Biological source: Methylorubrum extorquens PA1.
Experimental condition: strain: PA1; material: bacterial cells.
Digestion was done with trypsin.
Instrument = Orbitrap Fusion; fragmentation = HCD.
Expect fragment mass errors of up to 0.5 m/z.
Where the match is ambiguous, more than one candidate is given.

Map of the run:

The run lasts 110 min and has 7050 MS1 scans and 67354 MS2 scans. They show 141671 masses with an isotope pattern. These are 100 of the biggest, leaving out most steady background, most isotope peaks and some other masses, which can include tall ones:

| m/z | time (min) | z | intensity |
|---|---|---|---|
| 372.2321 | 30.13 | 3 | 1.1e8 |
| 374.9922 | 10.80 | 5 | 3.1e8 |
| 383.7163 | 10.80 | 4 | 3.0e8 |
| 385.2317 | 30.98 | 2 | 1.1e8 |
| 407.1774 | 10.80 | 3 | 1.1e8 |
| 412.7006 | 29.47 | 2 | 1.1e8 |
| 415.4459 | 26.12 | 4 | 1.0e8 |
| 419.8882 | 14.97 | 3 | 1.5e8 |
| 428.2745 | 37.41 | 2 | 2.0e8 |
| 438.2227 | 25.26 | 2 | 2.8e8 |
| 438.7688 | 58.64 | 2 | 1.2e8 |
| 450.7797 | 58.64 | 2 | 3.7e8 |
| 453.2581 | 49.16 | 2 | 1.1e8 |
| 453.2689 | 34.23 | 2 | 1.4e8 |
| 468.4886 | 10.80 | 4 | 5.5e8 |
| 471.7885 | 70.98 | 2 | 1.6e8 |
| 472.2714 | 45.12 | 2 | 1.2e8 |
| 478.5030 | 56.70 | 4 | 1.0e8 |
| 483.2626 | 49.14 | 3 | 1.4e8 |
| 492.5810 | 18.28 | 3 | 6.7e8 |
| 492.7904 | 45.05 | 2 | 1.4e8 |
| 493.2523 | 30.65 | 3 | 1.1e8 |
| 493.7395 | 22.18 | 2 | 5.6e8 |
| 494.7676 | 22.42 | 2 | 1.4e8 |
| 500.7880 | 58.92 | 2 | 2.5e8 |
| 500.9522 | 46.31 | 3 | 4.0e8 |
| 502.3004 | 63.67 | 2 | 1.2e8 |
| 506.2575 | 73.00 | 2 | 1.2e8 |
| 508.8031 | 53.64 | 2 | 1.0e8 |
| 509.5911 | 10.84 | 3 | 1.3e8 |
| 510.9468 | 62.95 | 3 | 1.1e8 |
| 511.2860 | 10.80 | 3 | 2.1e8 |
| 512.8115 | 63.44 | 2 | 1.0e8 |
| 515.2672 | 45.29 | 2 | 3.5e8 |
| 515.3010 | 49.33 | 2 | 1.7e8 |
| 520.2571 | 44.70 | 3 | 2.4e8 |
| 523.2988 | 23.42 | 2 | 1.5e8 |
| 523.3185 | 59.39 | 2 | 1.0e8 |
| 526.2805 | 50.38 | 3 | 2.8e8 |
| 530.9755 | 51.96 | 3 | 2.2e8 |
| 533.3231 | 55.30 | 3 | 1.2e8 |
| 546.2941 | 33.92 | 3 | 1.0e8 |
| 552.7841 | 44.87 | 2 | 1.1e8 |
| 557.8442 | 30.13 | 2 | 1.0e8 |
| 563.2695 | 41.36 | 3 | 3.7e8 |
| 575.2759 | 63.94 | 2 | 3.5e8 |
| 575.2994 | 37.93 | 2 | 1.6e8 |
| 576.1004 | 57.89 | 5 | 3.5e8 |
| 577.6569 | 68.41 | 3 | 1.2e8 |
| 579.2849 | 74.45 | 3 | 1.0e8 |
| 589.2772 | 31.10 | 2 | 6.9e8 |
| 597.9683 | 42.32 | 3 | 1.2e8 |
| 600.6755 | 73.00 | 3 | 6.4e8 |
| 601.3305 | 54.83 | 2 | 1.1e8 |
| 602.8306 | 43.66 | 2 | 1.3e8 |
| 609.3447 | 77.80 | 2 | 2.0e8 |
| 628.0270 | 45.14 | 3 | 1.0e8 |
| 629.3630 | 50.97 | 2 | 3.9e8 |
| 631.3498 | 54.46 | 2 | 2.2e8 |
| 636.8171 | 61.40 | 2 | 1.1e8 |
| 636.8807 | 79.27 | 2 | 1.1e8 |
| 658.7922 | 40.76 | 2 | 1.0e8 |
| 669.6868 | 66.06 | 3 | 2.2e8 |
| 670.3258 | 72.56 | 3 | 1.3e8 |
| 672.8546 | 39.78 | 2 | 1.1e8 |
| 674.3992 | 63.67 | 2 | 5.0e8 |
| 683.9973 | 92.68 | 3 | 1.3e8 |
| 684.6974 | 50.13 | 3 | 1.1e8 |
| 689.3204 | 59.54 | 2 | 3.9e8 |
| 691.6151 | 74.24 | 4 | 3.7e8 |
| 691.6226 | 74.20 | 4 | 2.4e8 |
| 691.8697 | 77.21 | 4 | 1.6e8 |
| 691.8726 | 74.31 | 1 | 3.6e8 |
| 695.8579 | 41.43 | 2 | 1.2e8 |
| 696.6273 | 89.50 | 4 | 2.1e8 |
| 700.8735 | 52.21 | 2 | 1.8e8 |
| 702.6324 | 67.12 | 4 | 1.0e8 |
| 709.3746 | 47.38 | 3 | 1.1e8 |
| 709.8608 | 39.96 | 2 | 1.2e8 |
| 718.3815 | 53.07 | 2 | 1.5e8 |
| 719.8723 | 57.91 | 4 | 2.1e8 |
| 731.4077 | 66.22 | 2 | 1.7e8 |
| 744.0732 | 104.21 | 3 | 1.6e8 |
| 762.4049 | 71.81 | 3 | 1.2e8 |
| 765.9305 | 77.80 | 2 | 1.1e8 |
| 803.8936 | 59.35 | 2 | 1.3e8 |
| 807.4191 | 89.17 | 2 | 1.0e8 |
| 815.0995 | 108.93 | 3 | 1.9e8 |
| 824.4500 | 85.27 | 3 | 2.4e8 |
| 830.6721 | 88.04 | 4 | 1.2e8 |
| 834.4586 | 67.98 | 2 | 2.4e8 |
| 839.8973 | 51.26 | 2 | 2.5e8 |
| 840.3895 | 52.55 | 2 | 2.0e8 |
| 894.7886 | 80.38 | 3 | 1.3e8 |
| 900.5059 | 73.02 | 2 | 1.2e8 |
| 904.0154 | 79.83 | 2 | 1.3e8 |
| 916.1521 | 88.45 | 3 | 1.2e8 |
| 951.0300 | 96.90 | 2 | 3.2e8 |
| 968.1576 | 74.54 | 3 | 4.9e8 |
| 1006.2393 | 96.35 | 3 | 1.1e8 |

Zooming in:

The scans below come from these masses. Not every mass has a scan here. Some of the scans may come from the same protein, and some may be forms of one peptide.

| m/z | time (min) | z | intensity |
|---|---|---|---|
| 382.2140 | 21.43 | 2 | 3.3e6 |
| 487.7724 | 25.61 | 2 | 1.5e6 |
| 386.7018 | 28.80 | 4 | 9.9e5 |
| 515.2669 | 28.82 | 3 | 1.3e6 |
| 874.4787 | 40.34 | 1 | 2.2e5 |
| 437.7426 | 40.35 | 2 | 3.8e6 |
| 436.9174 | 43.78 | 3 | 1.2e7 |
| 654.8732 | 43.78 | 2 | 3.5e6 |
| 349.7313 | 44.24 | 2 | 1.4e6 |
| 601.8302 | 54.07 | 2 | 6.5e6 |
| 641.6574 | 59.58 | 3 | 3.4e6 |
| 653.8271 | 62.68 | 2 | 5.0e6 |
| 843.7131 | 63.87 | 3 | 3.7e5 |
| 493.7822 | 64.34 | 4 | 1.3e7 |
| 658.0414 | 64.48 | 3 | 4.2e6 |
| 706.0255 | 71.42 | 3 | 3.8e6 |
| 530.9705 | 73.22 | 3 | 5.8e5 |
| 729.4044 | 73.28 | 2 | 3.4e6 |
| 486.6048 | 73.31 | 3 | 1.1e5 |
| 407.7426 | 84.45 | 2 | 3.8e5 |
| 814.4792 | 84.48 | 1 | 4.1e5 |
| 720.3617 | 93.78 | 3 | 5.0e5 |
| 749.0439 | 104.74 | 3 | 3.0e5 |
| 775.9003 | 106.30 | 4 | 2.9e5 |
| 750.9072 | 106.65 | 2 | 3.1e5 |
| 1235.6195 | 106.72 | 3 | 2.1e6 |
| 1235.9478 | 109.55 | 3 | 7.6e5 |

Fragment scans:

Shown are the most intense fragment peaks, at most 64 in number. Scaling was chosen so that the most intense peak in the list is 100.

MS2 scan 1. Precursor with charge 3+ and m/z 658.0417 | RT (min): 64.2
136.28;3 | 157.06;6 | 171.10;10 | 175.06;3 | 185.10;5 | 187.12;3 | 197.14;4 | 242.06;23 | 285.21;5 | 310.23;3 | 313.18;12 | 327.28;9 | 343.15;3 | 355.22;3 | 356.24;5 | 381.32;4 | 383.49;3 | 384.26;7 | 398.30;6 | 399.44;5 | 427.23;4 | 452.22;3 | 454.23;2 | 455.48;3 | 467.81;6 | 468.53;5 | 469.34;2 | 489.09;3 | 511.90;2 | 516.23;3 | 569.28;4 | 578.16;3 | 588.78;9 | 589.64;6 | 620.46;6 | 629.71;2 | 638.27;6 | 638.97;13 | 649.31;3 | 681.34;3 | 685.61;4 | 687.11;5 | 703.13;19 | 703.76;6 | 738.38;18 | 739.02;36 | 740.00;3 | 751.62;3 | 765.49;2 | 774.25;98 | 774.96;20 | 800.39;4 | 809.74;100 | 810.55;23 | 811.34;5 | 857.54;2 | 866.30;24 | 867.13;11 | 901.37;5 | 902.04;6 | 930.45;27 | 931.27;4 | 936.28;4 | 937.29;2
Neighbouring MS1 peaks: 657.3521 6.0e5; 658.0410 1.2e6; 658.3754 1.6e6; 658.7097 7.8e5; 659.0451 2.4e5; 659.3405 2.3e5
Explained peaks: y1 at 175.06, y12^2+ at 703.13, y13^2+ at 738.38, y14^2+ at 774.25, y15^2+ at 809.74, y16^2+ at 866.30, y18^2+ at 930.45, b2 at 171.10, b3 at 242.06, b4 at 355.22, a4 at 327.28, y10^2+ or b12^2+ at 588.78
ID: LGALAAAEVIEHIGARPQR (0.99)
Source protein: Adenosine kinase (BK022_13395, A0A1S1P509, Methylorubrum extorquens)

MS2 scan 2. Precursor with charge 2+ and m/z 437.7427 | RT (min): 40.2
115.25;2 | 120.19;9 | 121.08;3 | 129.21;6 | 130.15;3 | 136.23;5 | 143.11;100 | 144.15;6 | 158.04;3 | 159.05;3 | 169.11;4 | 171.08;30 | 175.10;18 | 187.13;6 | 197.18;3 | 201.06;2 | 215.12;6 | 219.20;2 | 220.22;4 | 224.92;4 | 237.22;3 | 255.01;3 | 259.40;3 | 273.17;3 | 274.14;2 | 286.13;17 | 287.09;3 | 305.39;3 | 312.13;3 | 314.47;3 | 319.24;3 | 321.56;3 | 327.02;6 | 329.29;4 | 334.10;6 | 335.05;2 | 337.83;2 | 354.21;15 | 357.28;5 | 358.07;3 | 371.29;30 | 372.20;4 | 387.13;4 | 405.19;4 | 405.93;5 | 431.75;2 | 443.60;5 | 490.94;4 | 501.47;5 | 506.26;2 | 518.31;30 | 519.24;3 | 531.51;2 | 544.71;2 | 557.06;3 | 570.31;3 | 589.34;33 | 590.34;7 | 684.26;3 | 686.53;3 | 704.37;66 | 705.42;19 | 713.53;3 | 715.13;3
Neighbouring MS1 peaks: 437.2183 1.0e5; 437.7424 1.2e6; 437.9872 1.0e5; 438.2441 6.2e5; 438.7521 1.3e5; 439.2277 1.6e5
Explained peaks: y1 at 175.10, y2 at 274.14, y3 at 371.29, y4 at 518.31, y5 at 589.34, y6 at 704.37, b2 at 171.08, b3 at 286.13, y1-NH3 at 158.04, y3-NH3 at 354.21, a2 at 143.11, F immonium at 120.19, y3 iso1 at 372.20, y4 iso1 at 519.24, y5 iso1 at 590.34, y6 iso1 at 705.42
ID: AVDAFPVR (0.99)
Source protein: Adenosine kinase (BK022_13395, A0A1S1P509, Methylorubrum extorquens)

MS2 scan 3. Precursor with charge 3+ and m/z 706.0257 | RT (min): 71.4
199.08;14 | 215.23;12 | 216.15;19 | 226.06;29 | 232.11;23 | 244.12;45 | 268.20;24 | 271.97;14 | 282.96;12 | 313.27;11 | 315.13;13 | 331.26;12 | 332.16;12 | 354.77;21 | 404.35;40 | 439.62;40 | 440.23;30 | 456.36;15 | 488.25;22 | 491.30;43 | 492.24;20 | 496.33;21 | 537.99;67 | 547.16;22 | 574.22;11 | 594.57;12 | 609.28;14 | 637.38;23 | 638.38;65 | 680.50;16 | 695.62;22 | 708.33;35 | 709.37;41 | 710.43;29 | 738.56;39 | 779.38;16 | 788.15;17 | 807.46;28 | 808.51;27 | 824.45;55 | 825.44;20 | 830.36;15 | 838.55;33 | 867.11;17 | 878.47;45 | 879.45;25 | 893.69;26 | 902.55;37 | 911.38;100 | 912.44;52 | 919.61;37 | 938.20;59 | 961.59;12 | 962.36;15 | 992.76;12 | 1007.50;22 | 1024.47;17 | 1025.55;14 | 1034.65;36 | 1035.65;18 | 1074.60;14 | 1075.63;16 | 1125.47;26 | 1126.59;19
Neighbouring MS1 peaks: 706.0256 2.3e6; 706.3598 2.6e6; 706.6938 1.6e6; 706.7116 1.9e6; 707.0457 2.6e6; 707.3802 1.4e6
Explained peaks: y2 at 232.11, y3 at 331.26, y4 at 491.30, y5 at 638.38, y6 at 709.37, y7 at 824.45, y8 at 911.38, y8^2+ at 456.36, y9 at 1024.47, y10 at 1125.47, b7 at 637.38, b8 at 708.33, b8^2+ at 354.77, b9 at 807.46, b9^2+ at 404.35, b10 at 878.47, b10^2+ at 439.62, b11^2+ at 496.33, b12^2+ at 547.16, b18^2+ at 893.69, y3-H2O at 313.27, y9-NH3 at 1007.50, b12-H2O at 1074.60, b12-H2O^2+ at 537.99, b13-H2O^2+ at 594.57, y7 iso1 at 825.44, b10 iso1 at 879.45, y8 iso1 at 912.44, y9 iso1 at 1025.55, y10 iso1 at 1126.59
ID: VAHSAGNAVALTLSDAFC(cam)VGR (0.99)
Source protein: Adenosine kinase (BK022_13395, A0A1S1P509, Methylorubrum extorquens)

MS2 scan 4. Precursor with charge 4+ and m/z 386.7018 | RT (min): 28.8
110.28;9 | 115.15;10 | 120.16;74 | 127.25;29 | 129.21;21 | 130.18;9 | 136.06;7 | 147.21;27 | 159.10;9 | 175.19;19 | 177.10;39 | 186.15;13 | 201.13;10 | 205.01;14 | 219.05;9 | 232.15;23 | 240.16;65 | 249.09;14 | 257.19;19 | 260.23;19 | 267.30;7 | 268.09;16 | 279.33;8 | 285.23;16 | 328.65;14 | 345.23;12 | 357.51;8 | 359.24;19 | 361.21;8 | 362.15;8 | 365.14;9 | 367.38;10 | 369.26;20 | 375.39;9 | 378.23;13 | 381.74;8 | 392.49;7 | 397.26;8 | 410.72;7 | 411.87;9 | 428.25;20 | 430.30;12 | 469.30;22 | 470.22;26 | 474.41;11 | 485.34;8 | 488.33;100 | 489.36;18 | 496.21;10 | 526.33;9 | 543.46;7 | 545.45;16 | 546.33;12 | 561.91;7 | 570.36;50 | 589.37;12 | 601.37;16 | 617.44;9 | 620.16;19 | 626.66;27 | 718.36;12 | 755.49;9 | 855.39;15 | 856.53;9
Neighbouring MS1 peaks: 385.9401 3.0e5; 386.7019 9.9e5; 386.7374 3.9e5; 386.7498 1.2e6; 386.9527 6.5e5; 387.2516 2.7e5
Explained peaks: y1 at 175.19, y2 at 232.15, y4 at 474.41, y5 at 589.37, y6 at 718.36, y7 at 855.39, y7^2+ at 428.25, y10^2+ at 570.36, y11^2+ at 620.16, b2 at 159.10, y3 or b7^2+ at 345.23, H immonium at 110.28, F immonium at 120.16, y7 iso1 at 856.53
ID: TGFVGKVHEDELGR (0.99)
Source protein: Adenosine kinase (BK022_13395, A0A1S1P509, Methylorubrum extorquens)

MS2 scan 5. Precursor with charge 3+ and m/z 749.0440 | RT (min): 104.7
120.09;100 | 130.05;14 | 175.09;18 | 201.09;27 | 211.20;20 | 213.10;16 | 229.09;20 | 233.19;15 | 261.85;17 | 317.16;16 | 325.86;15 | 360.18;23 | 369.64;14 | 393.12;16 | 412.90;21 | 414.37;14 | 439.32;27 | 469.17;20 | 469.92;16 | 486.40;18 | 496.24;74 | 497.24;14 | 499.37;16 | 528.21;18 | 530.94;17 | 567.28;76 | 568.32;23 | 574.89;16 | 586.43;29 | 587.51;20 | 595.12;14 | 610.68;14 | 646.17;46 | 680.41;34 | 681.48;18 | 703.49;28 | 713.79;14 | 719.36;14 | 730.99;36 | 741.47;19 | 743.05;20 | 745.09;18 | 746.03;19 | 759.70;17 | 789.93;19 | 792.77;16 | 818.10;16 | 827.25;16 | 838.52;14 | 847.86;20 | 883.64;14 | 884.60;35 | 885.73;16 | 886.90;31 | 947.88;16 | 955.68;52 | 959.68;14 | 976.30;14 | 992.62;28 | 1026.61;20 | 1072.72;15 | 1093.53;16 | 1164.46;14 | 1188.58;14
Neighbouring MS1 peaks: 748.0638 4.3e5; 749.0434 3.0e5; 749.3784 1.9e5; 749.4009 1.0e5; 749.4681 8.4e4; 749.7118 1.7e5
Explained peaks: y1 at 175.09, y3 at 439.32, y4 at 496.24, y5 at 567.28, y6 at 680.41, y7^2+ at 414.37, y8 at 884.60, y9 at 955.68, y10 at 1026.61, b2 at 229.09, b11 at 1072.72, b12^2+ at 610.68, b13^2+ at 646.17, b2-H2O at 211.20, a2 at 201.09, F immonium at 120.09, y4 iso1 at 497.24, y5 iso1 at 568.32, y8 iso1 at 885.73
ID: EVIDTTGAGDLFAAGFLAGYTR (0.99)
Source protein: Adenosine kinase (BK022_13395, A0A1S1P509, Methylorubrum extorquens)

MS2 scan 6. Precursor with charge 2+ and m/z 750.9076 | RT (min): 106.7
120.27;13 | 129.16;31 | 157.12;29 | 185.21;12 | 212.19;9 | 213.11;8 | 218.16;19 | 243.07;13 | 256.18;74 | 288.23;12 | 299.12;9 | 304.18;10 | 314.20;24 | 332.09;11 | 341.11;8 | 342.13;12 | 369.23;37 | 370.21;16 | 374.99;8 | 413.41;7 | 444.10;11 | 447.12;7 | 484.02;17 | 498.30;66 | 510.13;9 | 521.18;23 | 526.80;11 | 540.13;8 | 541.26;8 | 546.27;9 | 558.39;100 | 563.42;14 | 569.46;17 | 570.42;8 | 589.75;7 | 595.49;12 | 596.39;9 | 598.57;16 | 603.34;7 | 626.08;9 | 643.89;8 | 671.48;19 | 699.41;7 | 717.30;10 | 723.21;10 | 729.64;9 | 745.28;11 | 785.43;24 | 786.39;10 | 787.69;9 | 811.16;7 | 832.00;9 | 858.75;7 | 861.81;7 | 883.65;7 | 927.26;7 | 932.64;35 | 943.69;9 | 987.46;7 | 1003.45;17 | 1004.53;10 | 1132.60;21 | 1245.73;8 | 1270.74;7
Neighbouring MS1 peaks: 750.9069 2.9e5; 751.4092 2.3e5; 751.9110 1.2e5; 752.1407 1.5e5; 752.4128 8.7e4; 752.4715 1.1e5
Explained peaks: y2 at 218.16, y3 at 332.09, y5 at 558.39, y6 at 671.48, y7 at 785.43, y8 at 932.64, y9 at 1003.45, y10 at 1132.60, y11 at 1245.73, b1 at 157.12, b2 at 256.18, b3 at 369.23, b4 at 498.30, b5 at 569.46, b8 at 943.69, y3-H2O at 314.20, b6-NH3 at 699.41, a1 at 129.16, b5 iso1 at 570.42, y7 iso1 at 786.39, y9 iso1 at 1004.53
ID: (carb)-LVIEAFNLPENAK (0.90)
Source protein: CoA ester lyase (BK022_19255, A0A1S1P2F1, Methylorubrum extorquens)

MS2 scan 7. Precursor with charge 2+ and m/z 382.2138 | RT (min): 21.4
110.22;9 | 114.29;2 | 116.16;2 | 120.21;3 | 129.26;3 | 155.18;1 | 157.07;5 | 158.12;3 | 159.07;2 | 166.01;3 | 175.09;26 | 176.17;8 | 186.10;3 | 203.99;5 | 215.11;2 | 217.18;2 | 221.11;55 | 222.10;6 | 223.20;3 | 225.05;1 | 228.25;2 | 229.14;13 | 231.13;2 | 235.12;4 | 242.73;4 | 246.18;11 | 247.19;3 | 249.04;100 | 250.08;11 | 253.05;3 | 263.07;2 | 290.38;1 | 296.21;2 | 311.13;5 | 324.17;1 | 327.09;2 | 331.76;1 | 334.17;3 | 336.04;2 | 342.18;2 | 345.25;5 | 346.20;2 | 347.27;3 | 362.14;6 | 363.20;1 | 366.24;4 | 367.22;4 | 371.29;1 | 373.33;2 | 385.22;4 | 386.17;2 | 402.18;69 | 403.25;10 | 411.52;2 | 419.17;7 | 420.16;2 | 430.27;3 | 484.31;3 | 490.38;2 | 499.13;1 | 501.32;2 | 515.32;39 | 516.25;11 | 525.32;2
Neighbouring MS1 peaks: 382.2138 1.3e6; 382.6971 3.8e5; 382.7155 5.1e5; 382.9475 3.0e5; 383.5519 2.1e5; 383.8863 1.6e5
Explained peaks: y1 at 175.09, y2 at 246.18, y4 at 402.18, y5 at 515.32, b2 at 249.04, b3 at 362.14, b4 at 419.17, y1-H2O at 157.07, y2-NH3 at 229.14, y4-NH3 at 385.22, a2 at 221.11, a3 at 334.17, H immonium at 110.22, b3 iso1 at 363.20, y4 iso1 at 403.25, b4 iso1 at 420.16, y5 iso1 at 516.25
ID: (pyro)-QHIGVAR (0.99)
Source protein: CoA ester lyase (BK022_19255, A0A1S1P2F1, Methylorubrum extorquens)

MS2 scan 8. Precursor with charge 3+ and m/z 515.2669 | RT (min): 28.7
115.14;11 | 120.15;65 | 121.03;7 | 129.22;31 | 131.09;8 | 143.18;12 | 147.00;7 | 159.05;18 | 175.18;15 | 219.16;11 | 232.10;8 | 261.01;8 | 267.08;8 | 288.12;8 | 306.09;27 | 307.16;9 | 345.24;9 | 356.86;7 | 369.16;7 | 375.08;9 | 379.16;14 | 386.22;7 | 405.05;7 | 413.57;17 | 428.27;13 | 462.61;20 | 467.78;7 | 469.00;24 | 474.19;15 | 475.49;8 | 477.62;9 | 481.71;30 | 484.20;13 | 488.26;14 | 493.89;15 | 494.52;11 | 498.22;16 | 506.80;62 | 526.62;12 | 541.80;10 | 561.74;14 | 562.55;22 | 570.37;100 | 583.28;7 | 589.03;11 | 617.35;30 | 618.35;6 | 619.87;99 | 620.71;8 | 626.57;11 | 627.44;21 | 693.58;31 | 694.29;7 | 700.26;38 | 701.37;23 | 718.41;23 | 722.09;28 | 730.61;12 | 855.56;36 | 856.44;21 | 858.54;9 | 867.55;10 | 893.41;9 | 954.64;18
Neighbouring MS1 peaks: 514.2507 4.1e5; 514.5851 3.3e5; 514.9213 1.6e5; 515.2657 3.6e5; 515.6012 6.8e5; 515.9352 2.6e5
The same neutral mass as scan 4, at another charge and at about the same time. The peaks in common include that scan's y1, y2, y4, y6, y7, y7^2+, y10^2+ and y11^2+.
Explained peaks: y1 at 175.18, y2 at 232.10, y3 at 345.24, y4 at 474.19, y6 at 718.41, y7 at 855.56, y7^2+ at 428.27, y8 at 954.64, y9^2+ at 541.80, y10^2+ at 570.37, y11^2+ at 619.87, y12^2+ at 693.58, y13^2+ at 722.09, y13^3+ at 481.71, b2 at 159.05, b3 at 306.09, b3-H2O at 288.12, a2 at 131.09, F immonium at 120.15, y7 iso1 at 856.44
ID: TGFVGKVHEDELGR (0.99)
Source protein: Adenosine kinase (BK022_13395, A0A1S1P509, Methylorubrum extorquens)

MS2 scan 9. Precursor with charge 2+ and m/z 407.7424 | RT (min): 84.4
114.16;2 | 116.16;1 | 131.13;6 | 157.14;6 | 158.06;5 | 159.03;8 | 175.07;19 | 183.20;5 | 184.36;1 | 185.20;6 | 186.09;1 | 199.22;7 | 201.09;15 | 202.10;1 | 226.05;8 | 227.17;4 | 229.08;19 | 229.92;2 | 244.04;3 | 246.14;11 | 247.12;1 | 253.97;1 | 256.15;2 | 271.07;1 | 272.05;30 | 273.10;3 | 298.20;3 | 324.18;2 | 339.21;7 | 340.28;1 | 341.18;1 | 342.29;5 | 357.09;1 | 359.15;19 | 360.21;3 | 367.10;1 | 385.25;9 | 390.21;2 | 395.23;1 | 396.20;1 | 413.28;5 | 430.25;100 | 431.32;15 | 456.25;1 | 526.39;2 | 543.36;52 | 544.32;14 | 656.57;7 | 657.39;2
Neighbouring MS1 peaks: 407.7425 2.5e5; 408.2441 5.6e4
Explained peaks: y1 at 175.07, y2 at 246.14, y3 at 359.15, y4 at 430.25, y5 at 543.36, y6 at 656.57, b1 at 159.03, b2 at 272.05, b3 at 385.25, y1-H2O at 157.14, y2-NH3 at 229.08, y3-NH3 at 342.29, y4-NH3 at 413.28, a1 at 131.13, a2 at 244.04, y3 iso1 at 360.21, y4 iso1 at 431.32, y5 iso1 at 544.32, y6 iso1 at 657.39
ID: (carb)-DLLALAR (0.85)
Source protein: Adenosine kinase (BK022_13395, A0A1S1P509, Methylorubrum extorquens)

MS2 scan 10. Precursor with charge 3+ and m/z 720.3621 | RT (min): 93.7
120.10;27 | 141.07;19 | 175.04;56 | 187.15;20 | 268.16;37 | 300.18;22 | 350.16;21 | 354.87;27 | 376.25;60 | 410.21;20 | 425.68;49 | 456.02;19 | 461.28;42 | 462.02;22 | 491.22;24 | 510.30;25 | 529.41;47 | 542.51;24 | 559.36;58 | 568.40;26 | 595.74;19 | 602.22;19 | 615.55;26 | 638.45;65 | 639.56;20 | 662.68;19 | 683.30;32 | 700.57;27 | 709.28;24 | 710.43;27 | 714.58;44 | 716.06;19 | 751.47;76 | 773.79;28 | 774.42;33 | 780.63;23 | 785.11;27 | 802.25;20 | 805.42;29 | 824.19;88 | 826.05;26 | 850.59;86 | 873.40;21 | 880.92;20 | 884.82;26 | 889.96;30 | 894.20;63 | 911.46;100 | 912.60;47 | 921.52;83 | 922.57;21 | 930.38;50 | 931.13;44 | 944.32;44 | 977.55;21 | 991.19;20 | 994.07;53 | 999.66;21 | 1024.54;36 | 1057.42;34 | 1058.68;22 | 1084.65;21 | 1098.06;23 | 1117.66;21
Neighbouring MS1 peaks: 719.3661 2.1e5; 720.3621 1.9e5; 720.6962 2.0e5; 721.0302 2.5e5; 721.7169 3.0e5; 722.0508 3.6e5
Explained peaks: y1 at 175.04, y4 at 491.22, y5 at 638.45, y6 at 709.28, y7 at 824.19, y8 at 911.46, y9 at 1024.54, b8 at 751.47, b8^2+ at 376.25, b9 at 850.59, b9^2+ at 425.68, b10 at 921.52, b10^2+ at 461.28, b12^2+ at 568.40, b12-H2O at 1117.66, y16^2+ or b17-H2O^2+ at 826.05, parent-H2O^3+ at 714.58, F immonium at 120.10, y5 iso1 at 639.56, y8 iso1 at 912.60, b10 iso1 at 922.57
ID: (carb)-VAHSAGNAVALTLSDAFC(cam)VGR (0.35)
Source protein: Adenosine kinase (BK022_13395, A0A1S1P509, Methylorubrum extorquens), if the peptide is right

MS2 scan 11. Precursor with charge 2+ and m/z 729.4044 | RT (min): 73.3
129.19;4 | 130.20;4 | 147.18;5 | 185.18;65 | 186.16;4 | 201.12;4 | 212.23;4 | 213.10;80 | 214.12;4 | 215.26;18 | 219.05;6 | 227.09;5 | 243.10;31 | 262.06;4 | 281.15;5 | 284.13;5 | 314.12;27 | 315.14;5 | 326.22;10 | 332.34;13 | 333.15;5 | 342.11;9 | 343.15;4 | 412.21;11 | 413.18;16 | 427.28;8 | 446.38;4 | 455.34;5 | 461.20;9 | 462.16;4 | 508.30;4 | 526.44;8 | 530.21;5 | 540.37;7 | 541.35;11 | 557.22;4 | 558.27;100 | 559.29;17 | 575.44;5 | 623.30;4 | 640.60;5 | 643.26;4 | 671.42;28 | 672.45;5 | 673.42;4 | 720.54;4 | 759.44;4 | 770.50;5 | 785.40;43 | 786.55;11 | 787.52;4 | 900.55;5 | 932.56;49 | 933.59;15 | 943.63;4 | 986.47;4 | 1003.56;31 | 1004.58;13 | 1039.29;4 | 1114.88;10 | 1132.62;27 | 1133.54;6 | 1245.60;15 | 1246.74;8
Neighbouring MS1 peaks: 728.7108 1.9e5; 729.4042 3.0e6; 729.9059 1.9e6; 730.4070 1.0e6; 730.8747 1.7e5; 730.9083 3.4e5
Relative to scan 6, this peptide measures about 43.01 Da lighter. Recurring here: scan 6's y3, y5, y6, y7, y8, y9, y10 and y11. Moved by the same mass: that scan's b2 to 213.10, b3 to 326.22, b4 to 455.34, b5 to 526.44, b8 to 900.55.
Explained peaks: y1 at 147.18, y3 at 332.34, y4 at 461.20, y5 at 558.27, y6 at 671.42, y7 at 785.40, y8 at 932.56, y9 at 1003.56, y10 at 1132.62, y11 at 1245.60, y11^2+ at 623.30, b2 at 213.10, b3 at 326.22, b4 at 455.34, b5 at 526.44, b8 at 900.55, y1-H2O at 129.19, y2-NH3 at 201.12, y3-H2O at 314.12, y5-H2O at 540.37, y5-NH3 at 541.35, y9-NH3 at 986.47, b5-H2O at 508.30, b7-NH3 at 770.50, a2 at 185.18, a4 at 427.28, a7 at 759.44, parent-H2O^2+ at 720.54, y5 iso1 at 559.29, y6 iso1 at 672.45, y7 iso1 at 786.55, y8 iso1 at 933.59, y9 iso1 at 1004.58, y10 iso1 at 1133.54, y11 iso1 at 1246.74
ID: LVIEAFNLPENAK (0.99)
Source protein: CoA ester lyase (BK022_19255, A0A1S1P2F1, Methylorubrum extorquens)

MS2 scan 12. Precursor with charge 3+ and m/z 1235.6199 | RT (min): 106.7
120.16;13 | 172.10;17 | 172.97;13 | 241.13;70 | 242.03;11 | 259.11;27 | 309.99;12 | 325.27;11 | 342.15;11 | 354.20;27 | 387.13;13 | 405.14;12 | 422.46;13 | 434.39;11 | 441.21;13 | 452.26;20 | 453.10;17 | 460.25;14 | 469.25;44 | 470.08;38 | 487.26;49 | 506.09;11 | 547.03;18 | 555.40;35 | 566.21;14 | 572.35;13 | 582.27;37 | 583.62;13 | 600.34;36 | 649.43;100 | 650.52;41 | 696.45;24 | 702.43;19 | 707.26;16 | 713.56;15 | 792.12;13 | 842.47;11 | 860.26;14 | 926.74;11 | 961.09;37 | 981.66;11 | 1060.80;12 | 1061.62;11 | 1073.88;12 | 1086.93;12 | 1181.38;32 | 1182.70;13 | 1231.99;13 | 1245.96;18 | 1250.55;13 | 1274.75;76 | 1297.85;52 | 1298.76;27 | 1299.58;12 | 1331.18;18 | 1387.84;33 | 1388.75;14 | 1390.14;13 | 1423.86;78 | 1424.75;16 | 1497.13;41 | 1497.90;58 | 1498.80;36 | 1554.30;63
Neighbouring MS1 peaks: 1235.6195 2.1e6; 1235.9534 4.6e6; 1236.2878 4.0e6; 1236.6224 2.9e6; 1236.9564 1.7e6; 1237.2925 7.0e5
Explained peaks: y5 at 702.43, y12 at 1297.85, y12^2+ at 649.43, y19^2+ at 1060.80, y21^2+ at 1181.38, y22^2+ at 1245.96, y25^2+ at 1387.84, y27^2+ at 1497.13, y29^3+ at 1073.88, b2 at 172.10, b3 at 259.11, b5 at 487.26, b6 at 600.34, b7 at 713.56, y11-H2O at 1182.70, b3-H2O at 241.13, b4-H2O at 354.20, b5-H2O at 469.25, b6-H2O at 582.27, b7-NH3 at 696.45, b8-H2O at 842.47, y4-NH3 or a6 at 572.35, F immonium at 120.16, y12 iso1 at 1298.76
ID: NGSIDILFANIGELQSLYQTDDPDAAVAALREER (0.90)
Source protein: Adenosine kinase (BK022_13395, A0A1S1P509, Methylorubrum extorquens)

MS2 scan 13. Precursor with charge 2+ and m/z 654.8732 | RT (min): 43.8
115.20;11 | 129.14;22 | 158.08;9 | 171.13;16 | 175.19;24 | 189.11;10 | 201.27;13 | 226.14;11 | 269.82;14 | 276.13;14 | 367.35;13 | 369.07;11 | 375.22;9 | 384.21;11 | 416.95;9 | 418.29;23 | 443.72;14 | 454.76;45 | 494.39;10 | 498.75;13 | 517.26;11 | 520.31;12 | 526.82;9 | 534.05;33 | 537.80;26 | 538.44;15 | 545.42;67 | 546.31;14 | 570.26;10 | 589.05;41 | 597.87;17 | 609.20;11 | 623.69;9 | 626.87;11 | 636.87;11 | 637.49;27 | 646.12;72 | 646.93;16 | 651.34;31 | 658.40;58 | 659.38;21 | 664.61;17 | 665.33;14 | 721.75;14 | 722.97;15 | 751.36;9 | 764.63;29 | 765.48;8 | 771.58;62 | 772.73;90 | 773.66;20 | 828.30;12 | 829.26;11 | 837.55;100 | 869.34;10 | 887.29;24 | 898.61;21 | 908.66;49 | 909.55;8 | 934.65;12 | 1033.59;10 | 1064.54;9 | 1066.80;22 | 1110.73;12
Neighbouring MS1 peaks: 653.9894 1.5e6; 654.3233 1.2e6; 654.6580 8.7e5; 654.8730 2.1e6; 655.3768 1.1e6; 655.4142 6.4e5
Explained peaks: y1 at 175.19, y2 at 276.13, y3 at 375.22, y5 at 545.42, y6 at 658.40, y7 at 771.58, y8 at 908.66, y8^2+ at 454.76, y10 at 1066.80, y10^2+ at 534.05, y11^2+ at 597.87, b2 at 115.20, b6 at 538.44, b7 at 651.34, b10 at 934.65, b11 at 1033.59, y11-H2O^2+ at 589.05, b3-NH3 at 226.14, b5-NH3 at 384.21, b6-H2O at 520.31, parent-H2O^2+ at 646.12, y5 iso1 at 546.31, y6 iso1 at 659.38, y8 iso1 at 909.55
ID: GGQGTHLLGLVTR (0.99)
Source protein: Adenosine kinase (BK022_13395, A0A1S1P509, Methylorubrum extorquens)

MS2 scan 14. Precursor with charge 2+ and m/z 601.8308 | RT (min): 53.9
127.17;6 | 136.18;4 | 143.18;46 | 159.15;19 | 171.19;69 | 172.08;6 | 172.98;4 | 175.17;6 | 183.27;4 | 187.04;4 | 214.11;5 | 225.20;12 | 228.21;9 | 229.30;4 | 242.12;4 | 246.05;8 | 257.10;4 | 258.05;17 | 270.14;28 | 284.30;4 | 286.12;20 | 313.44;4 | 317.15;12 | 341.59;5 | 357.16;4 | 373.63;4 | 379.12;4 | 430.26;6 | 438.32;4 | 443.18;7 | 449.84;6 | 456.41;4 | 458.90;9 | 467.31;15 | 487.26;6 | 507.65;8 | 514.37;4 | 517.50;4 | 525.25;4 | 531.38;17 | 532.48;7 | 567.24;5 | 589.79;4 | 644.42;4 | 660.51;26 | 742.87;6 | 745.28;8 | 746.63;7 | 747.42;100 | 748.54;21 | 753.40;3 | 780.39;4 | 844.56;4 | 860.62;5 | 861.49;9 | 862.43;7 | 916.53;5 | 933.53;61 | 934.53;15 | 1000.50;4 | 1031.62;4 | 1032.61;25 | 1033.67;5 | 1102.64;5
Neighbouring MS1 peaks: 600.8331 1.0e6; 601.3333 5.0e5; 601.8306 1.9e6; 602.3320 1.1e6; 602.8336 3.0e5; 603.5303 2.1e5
Explained peaks: y1 at 175.17, y2 at 246.05, y3 at 317.15, y4 at 430.26, y5 at 531.38, y6 at 660.51, y7 at 747.42, y8 at 933.53, y8^2+ at 467.31, y9 at 1032.61, b2 at 171.19, b3 at 270.14, b4 at 456.41, y2-H2O at 228.21, y5-NH3 at 514.37, y8-NH3 at 916.53, b4-H2O at 438.32, b5-H2O at 525.25, a2 at 143.18, a6 at 644.42, W immonium at 159.15, y5 iso1 at 532.48, y7 iso1 at 748.54, y8 iso1 at 934.53, y9 iso1 at 1033.67
ID: AVVWSETIAAR (0.99)
Source protein: CoA ester lyase (BK022_19255, A0A1S1P2F1, Methylorubrum extorquens)

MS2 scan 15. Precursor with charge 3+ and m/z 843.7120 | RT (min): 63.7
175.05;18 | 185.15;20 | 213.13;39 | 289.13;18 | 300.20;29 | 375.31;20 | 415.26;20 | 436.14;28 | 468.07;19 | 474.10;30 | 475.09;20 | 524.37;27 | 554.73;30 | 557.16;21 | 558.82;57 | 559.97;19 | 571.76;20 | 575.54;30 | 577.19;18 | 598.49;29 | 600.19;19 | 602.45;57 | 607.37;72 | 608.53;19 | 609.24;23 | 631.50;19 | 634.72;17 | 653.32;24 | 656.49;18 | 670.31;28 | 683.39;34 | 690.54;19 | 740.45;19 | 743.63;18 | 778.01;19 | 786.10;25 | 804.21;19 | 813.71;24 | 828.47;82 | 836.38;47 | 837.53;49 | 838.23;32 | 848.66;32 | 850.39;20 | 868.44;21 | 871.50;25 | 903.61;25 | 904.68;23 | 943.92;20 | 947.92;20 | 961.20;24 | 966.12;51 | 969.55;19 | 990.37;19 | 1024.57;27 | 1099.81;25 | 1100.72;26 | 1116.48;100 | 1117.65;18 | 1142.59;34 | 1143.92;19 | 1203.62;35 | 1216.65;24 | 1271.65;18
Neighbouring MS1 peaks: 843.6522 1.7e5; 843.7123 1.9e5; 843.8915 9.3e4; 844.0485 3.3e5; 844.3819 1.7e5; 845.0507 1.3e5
Explained peaks: y1 at 175.05, y3 at 375.31, y5 at 575.54, y6 at 690.54, y10 at 1116.48, y10^2+ at 558.82, y11 at 1203.62, y11^2+ at 602.45, b6 at 740.45, b8 at 868.44, b11^2+ at 607.37, b15^2+ at 813.71, b5-H2O at 609.24, b8-H2O at 850.39, b11-H2O^2+ at 598.49, y10 iso1 at 1117.65
ID: TM(ox)NTYLGAC(cam)QGLSPDDVDEATVR (0.90)
Source protein: Adenosine kinase (BK022_13395, A0A1S1P509, Methylorubrum extorquens)

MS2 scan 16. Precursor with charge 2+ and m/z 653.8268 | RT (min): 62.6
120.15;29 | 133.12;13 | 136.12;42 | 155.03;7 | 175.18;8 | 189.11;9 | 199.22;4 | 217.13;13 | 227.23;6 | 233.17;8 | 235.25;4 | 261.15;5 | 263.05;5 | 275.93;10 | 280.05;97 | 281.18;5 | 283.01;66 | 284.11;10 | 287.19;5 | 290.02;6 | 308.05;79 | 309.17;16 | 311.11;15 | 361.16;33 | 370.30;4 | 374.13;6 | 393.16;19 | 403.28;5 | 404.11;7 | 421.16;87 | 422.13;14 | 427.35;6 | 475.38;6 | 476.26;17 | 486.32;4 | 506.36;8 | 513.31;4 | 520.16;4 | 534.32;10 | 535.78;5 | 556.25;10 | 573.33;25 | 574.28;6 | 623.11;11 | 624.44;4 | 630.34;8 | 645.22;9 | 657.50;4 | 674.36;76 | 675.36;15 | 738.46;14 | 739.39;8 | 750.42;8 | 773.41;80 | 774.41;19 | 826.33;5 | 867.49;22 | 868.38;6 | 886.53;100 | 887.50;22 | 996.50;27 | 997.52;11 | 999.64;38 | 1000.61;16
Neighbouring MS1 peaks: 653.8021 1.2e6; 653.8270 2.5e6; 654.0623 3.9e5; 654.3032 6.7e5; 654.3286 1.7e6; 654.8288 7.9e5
Explained peaks: y1 at 175.18, y3 at 361.16, y4 at 476.26, y5 at 573.33, y6 at 674.36, y7 at 773.41, y8 at 886.53, y9 at 999.64, b2 at 308.05, b3 at 421.16, b4 at 534.32, y5-NH3 at 556.25, b2-H2O at 290.02, b3-H2O at 403.28, a1 at 133.12, a2 at 280.05, a3 at 393.16, a4 at 506.36, F immonium at 120.15, b3 iso1 at 422.13, y5 iso1 at 574.28, y6 iso1 at 675.36, y7 iso1 at 774.41, y8 iso1 at 887.50, y9 iso1 at 1000.61
ID: C(cam)FILVTPDGER (0.99)
Source protein: Adenosine kinase (BK022_13395, A0A1S1P509, Methylorubrum extorquens)

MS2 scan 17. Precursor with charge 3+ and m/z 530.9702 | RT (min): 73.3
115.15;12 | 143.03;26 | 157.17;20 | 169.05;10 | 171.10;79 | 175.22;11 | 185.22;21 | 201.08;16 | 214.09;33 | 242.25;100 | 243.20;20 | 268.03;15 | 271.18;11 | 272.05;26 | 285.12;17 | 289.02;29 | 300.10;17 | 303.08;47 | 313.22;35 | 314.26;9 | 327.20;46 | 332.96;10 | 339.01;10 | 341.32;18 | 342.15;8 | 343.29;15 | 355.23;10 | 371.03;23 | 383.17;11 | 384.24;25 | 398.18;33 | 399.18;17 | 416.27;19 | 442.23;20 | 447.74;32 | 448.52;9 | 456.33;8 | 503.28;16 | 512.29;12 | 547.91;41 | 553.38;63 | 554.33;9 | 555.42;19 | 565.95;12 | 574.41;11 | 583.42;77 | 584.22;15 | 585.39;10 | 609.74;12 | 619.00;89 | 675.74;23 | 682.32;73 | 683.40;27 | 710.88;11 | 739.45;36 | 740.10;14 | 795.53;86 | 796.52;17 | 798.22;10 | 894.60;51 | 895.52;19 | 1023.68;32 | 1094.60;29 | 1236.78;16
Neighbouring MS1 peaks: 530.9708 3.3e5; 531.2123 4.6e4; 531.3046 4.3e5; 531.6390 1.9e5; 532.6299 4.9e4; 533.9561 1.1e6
Relative to scan 1, this peptide measures about 381.21 Da lighter. The peaks in common include that scan's b2, b3, b4 and y1. Moved by the same mass, divided by the ion's charge: that scan's y12^2+ to 512.29 (y9^2+ here), y13^2+ to 547.91 (y10^2+ here), y14^2+ to 583.42 (y11^2+ here), y15^2+ to 619.00 (y12^2+ here), y16^2+ to 675.74 (y13^2+ here).
Explained peaks: y1 at 175.22, y3 at 303.08, y4 at 416.27, y5 at 553.38, y6 at 682.32, y7 at 795.53, y8 at 894.60, y8^2+ at 447.74, y9 at 1023.68, y9^2+ at 512.29, y10 at 1094.60, y10^2+ at 547.91, y11^2+ at 583.42, y12 at 1236.78, y12^2+ at 619.00, y13^2+ at 675.74, y14^2+ at 710.88, y15^2+ at 739.45, b2 at 171.10, b3 at 242.25, b4 at 355.23, y1-H2O at 157.17, y11-H2O^2+ at 574.41, y5 iso1 at 554.33, y6 iso1 at 683.40, y8 iso1 at 895.52
ID: LGALAAAEVIEHIGAR (0.99)
Source protein: Adenosine kinase (BK022_13395, A0A1S1P509, Methylorubrum extorquens)

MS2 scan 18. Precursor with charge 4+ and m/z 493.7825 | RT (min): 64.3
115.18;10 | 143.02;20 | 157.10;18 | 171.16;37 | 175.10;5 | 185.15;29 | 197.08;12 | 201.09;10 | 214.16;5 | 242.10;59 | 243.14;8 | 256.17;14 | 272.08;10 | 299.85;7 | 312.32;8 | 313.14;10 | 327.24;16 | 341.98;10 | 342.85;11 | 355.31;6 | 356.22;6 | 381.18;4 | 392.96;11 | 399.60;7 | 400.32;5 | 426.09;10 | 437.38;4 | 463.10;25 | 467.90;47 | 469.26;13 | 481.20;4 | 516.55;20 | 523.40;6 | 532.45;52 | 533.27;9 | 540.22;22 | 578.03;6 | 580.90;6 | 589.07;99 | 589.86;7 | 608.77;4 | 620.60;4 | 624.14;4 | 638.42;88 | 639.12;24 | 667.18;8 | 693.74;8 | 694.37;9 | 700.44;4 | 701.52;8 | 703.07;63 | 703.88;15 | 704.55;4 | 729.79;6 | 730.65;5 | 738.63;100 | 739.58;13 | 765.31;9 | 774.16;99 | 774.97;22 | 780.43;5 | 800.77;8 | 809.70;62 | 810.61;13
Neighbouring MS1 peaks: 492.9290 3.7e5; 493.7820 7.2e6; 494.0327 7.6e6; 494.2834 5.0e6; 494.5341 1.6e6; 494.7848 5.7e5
The same neutral mass as scan 1, at another charge and at about the same time. The peaks in common include scan 1's b2, b3, b4, y1, y12^2+, y13^2+, y14^2+ and y15^2+.
Explained peaks: y1 at 175.10, y3 at 400.32, y6^2+ at 342.85, y8^2+ at 467.90, y9^2+ at 532.45, y10^2+ at 589.07, y11^2+ at 638.42, y12^2+ at 703.07, y13^2+ at 738.63, y14^2+ at 774.16, y14^3+ at 516.55, y15^2+ at 809.70, b2 at 171.16, b3 at 242.10, b4 at 355.31, y1-H2O at 157.10, y7-NH3 at 780.43, a2 at 143.02, a3 at 214.16, a4 at 327.24, b5 or y11^3+ at 426.09, y12^3+ or a6 at 469.26, y15^3+ or a7 at 540.22
ID: LGALAAAEVIEHIGARPQR (0.99)
Source protein: Adenosine kinase (BK022_13395, A0A1S1P509, Methylorubrum extorquens)

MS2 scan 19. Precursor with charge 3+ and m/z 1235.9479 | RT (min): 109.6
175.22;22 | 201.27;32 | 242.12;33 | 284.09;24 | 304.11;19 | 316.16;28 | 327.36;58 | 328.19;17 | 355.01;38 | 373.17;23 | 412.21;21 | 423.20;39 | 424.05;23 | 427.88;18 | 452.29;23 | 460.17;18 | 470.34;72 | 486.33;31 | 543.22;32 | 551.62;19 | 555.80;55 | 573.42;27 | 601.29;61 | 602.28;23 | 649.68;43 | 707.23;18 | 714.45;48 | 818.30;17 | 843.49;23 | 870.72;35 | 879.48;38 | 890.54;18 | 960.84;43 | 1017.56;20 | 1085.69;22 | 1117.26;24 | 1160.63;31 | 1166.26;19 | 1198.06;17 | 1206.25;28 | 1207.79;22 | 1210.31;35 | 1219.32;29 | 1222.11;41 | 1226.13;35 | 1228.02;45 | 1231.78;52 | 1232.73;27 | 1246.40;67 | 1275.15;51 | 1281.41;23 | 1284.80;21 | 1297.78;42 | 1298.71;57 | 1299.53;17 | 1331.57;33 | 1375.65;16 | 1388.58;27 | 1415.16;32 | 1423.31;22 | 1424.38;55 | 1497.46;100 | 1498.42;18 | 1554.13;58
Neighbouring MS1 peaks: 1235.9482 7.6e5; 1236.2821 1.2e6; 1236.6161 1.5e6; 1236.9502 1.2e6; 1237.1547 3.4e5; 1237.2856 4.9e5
Explained peaks: y1 at 175.22, y2 at 304.11, y10 at 1085.69, y12 at 1297.78, y12^2+ at 649.68, y17^2+ at 960.84, y26^2+ at 1423.31, y33^3+ at 1198.06, b4 at 373.17, b6 at 601.29, b7 at 714.45, b3-H2O at 242.12, b5-H2O at 470.34, b8-H2O at 843.49, a5 at 460.17, a6 at 573.42, b6 iso1 at 602.28
ID: N(deam)GSIDILFANIGELQSLYQTDDPDAAVAALREER (0.80)
Source protein: Adenosine kinase (BK022_13395, A0A1S1P509, Methylorubrum extorquens), if the peptide is right

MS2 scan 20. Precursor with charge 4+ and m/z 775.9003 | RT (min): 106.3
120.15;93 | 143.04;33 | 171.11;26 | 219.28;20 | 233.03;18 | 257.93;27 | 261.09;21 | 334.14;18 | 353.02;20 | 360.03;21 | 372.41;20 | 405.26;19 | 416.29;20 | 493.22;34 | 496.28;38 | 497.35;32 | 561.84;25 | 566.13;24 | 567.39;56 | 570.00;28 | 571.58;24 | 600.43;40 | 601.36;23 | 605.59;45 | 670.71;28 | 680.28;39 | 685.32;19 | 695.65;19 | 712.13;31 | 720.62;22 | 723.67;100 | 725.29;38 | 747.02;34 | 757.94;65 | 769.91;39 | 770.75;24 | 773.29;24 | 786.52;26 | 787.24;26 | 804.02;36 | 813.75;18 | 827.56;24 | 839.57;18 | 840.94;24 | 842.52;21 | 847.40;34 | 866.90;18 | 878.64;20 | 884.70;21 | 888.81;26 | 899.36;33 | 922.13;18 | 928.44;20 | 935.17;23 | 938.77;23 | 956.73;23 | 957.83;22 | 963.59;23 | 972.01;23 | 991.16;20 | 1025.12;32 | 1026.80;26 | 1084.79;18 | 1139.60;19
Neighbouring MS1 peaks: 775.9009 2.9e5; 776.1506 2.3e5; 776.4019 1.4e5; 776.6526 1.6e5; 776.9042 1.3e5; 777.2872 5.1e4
Against scan 5, the neutral mass is about 855.46 Da heavier. Recurring here: that scan's y4, y5, y6, y8 and y10. Moved by the same mass: scan 5's b2 to 1084.79 (b10 here).
Explained peaks: y4 at 496.28, y5 at 567.39, y6 at 680.28, y7 at 827.56, y8 at 884.70, y10 at 1026.80, b2 at 171.11, b9^2+ at 493.22, b10 at 1084.79, b14^2+ at 757.94, b15^2+ at 786.52, a2 at 143.04, F immonium at 120.15
ID: AVDAFPVREVIDTTGAGDLFAAGFLAGYTR (0.90)
Source protein: Adenosine kinase (BK022_13395, A0A1S1P509, Methylorubrum extorquens)

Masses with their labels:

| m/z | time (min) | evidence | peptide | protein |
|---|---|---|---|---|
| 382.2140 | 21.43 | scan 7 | (pyro)-QHIGVAR | CoA ester lyase (A0A1S1P2F1) |
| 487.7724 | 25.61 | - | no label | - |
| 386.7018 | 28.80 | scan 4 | TGFVGKVHEDELGR | Adenosine kinase (A0A1S1P509) |
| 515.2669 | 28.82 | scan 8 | TGFVGKVHEDELGR | Adenosine kinase (A0A1S1P509) |
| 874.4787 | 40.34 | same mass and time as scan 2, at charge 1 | AVDAFPVR | Adenosine kinase (A0A1S1P509) |
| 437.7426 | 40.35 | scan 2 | AVDAFPVR | Adenosine kinase (A0A1S1P509) |
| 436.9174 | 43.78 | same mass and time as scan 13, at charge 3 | GGQGTHLLGLVTR | Adenosine kinase (A0A1S1P509) |
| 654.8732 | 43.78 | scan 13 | GGQGTHLLGLVTR | Adenosine kinase (A0A1S1P509) |
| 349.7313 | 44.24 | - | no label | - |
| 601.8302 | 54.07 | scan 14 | AVVWSETIAAR | CoA ester lyase (A0A1S1P2F1) |
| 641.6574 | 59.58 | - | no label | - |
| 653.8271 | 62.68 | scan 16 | C(cam)FILVTPDGER | Adenosine kinase (A0A1S1P509) |
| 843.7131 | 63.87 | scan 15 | TM(ox)NTYLGAC(cam)QGLSPDDVDEATVR | Adenosine kinase (A0A1S1P509) |
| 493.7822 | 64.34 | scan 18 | LGALAAAEVIEHIGARPQR | Adenosine kinase (A0A1S1P509) |
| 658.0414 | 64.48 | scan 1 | LGALAAAEVIEHIGARPQR | Adenosine kinase (A0A1S1P509) |
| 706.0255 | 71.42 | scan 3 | VAHSAGNAVALTLSDAFC(cam)VGR | Adenosine kinase (A0A1S1P509) |
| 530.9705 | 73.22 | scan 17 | LGALAAAEVIEHIGAR | Adenosine kinase (A0A1S1P509) |
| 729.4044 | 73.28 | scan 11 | LVIEAFNLPENAK | CoA ester lyase (A0A1S1P2F1) |
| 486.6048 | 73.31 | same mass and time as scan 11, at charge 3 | LVIEAFNLPENAK | CoA ester lyase (A0A1S1P2F1) |
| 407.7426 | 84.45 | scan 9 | (carb)-DLLALAR | Adenosine kinase (A0A1S1P509) |
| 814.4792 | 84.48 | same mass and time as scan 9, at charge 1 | (carb)-DLLALAR | Adenosine kinase (A0A1S1P509) |
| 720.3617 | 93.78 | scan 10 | (carb)-VAHSAGNAVALTLSDAFC(cam)VGR (only a guess) | Adenosine kinase (A0A1S1P509), if the peptide is right |
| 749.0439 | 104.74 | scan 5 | EVIDTTGAGDLFAAGFLAGYTR | Adenosine kinase (A0A1S1P509) |
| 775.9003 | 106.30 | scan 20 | AVDAFPVREVIDTTGAGDLFAAGFLAGYTR | Adenosine kinase (A0A1S1P509) |
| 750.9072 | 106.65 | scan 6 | (carb)-LVIEAFNLPENAK | CoA ester lyase (A0A1S1P2F1) |
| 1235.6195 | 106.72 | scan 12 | NGSIDILFANIGELQSLYQTDDPDAAVAALREER | Adenosine kinase (A0A1S1P509) |
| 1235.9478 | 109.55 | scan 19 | N(deam)GSIDILFANIGELQSLYQTDDPDAAVAALREER (uncertain) | Adenosine kinase (A0A1S1P509), if the peptide is right |

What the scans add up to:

- Scans 1, 2, 3, 4, 5, 8, 9, 12, 13, 15, 16, 17, 18 and 20: 12 peptides of Adenosine kinase (BK022_13395, A0A1S1P509, Methylorubrum extorquens). These scans cover residues 76-89, 116-149, 176-196, 207-253, 268-297 and 307-332 of its 337 residues. Scans 10 and 19 may belong here too.
- Scans 6, 7, 11 and 14: 3 peptides of CoA ester lyase (BK022_19255, A0A1S1P2F1, Methylorubrum extorquens). These scans cover residues 248-260, 274-280 and 282-292 of its 296 residues.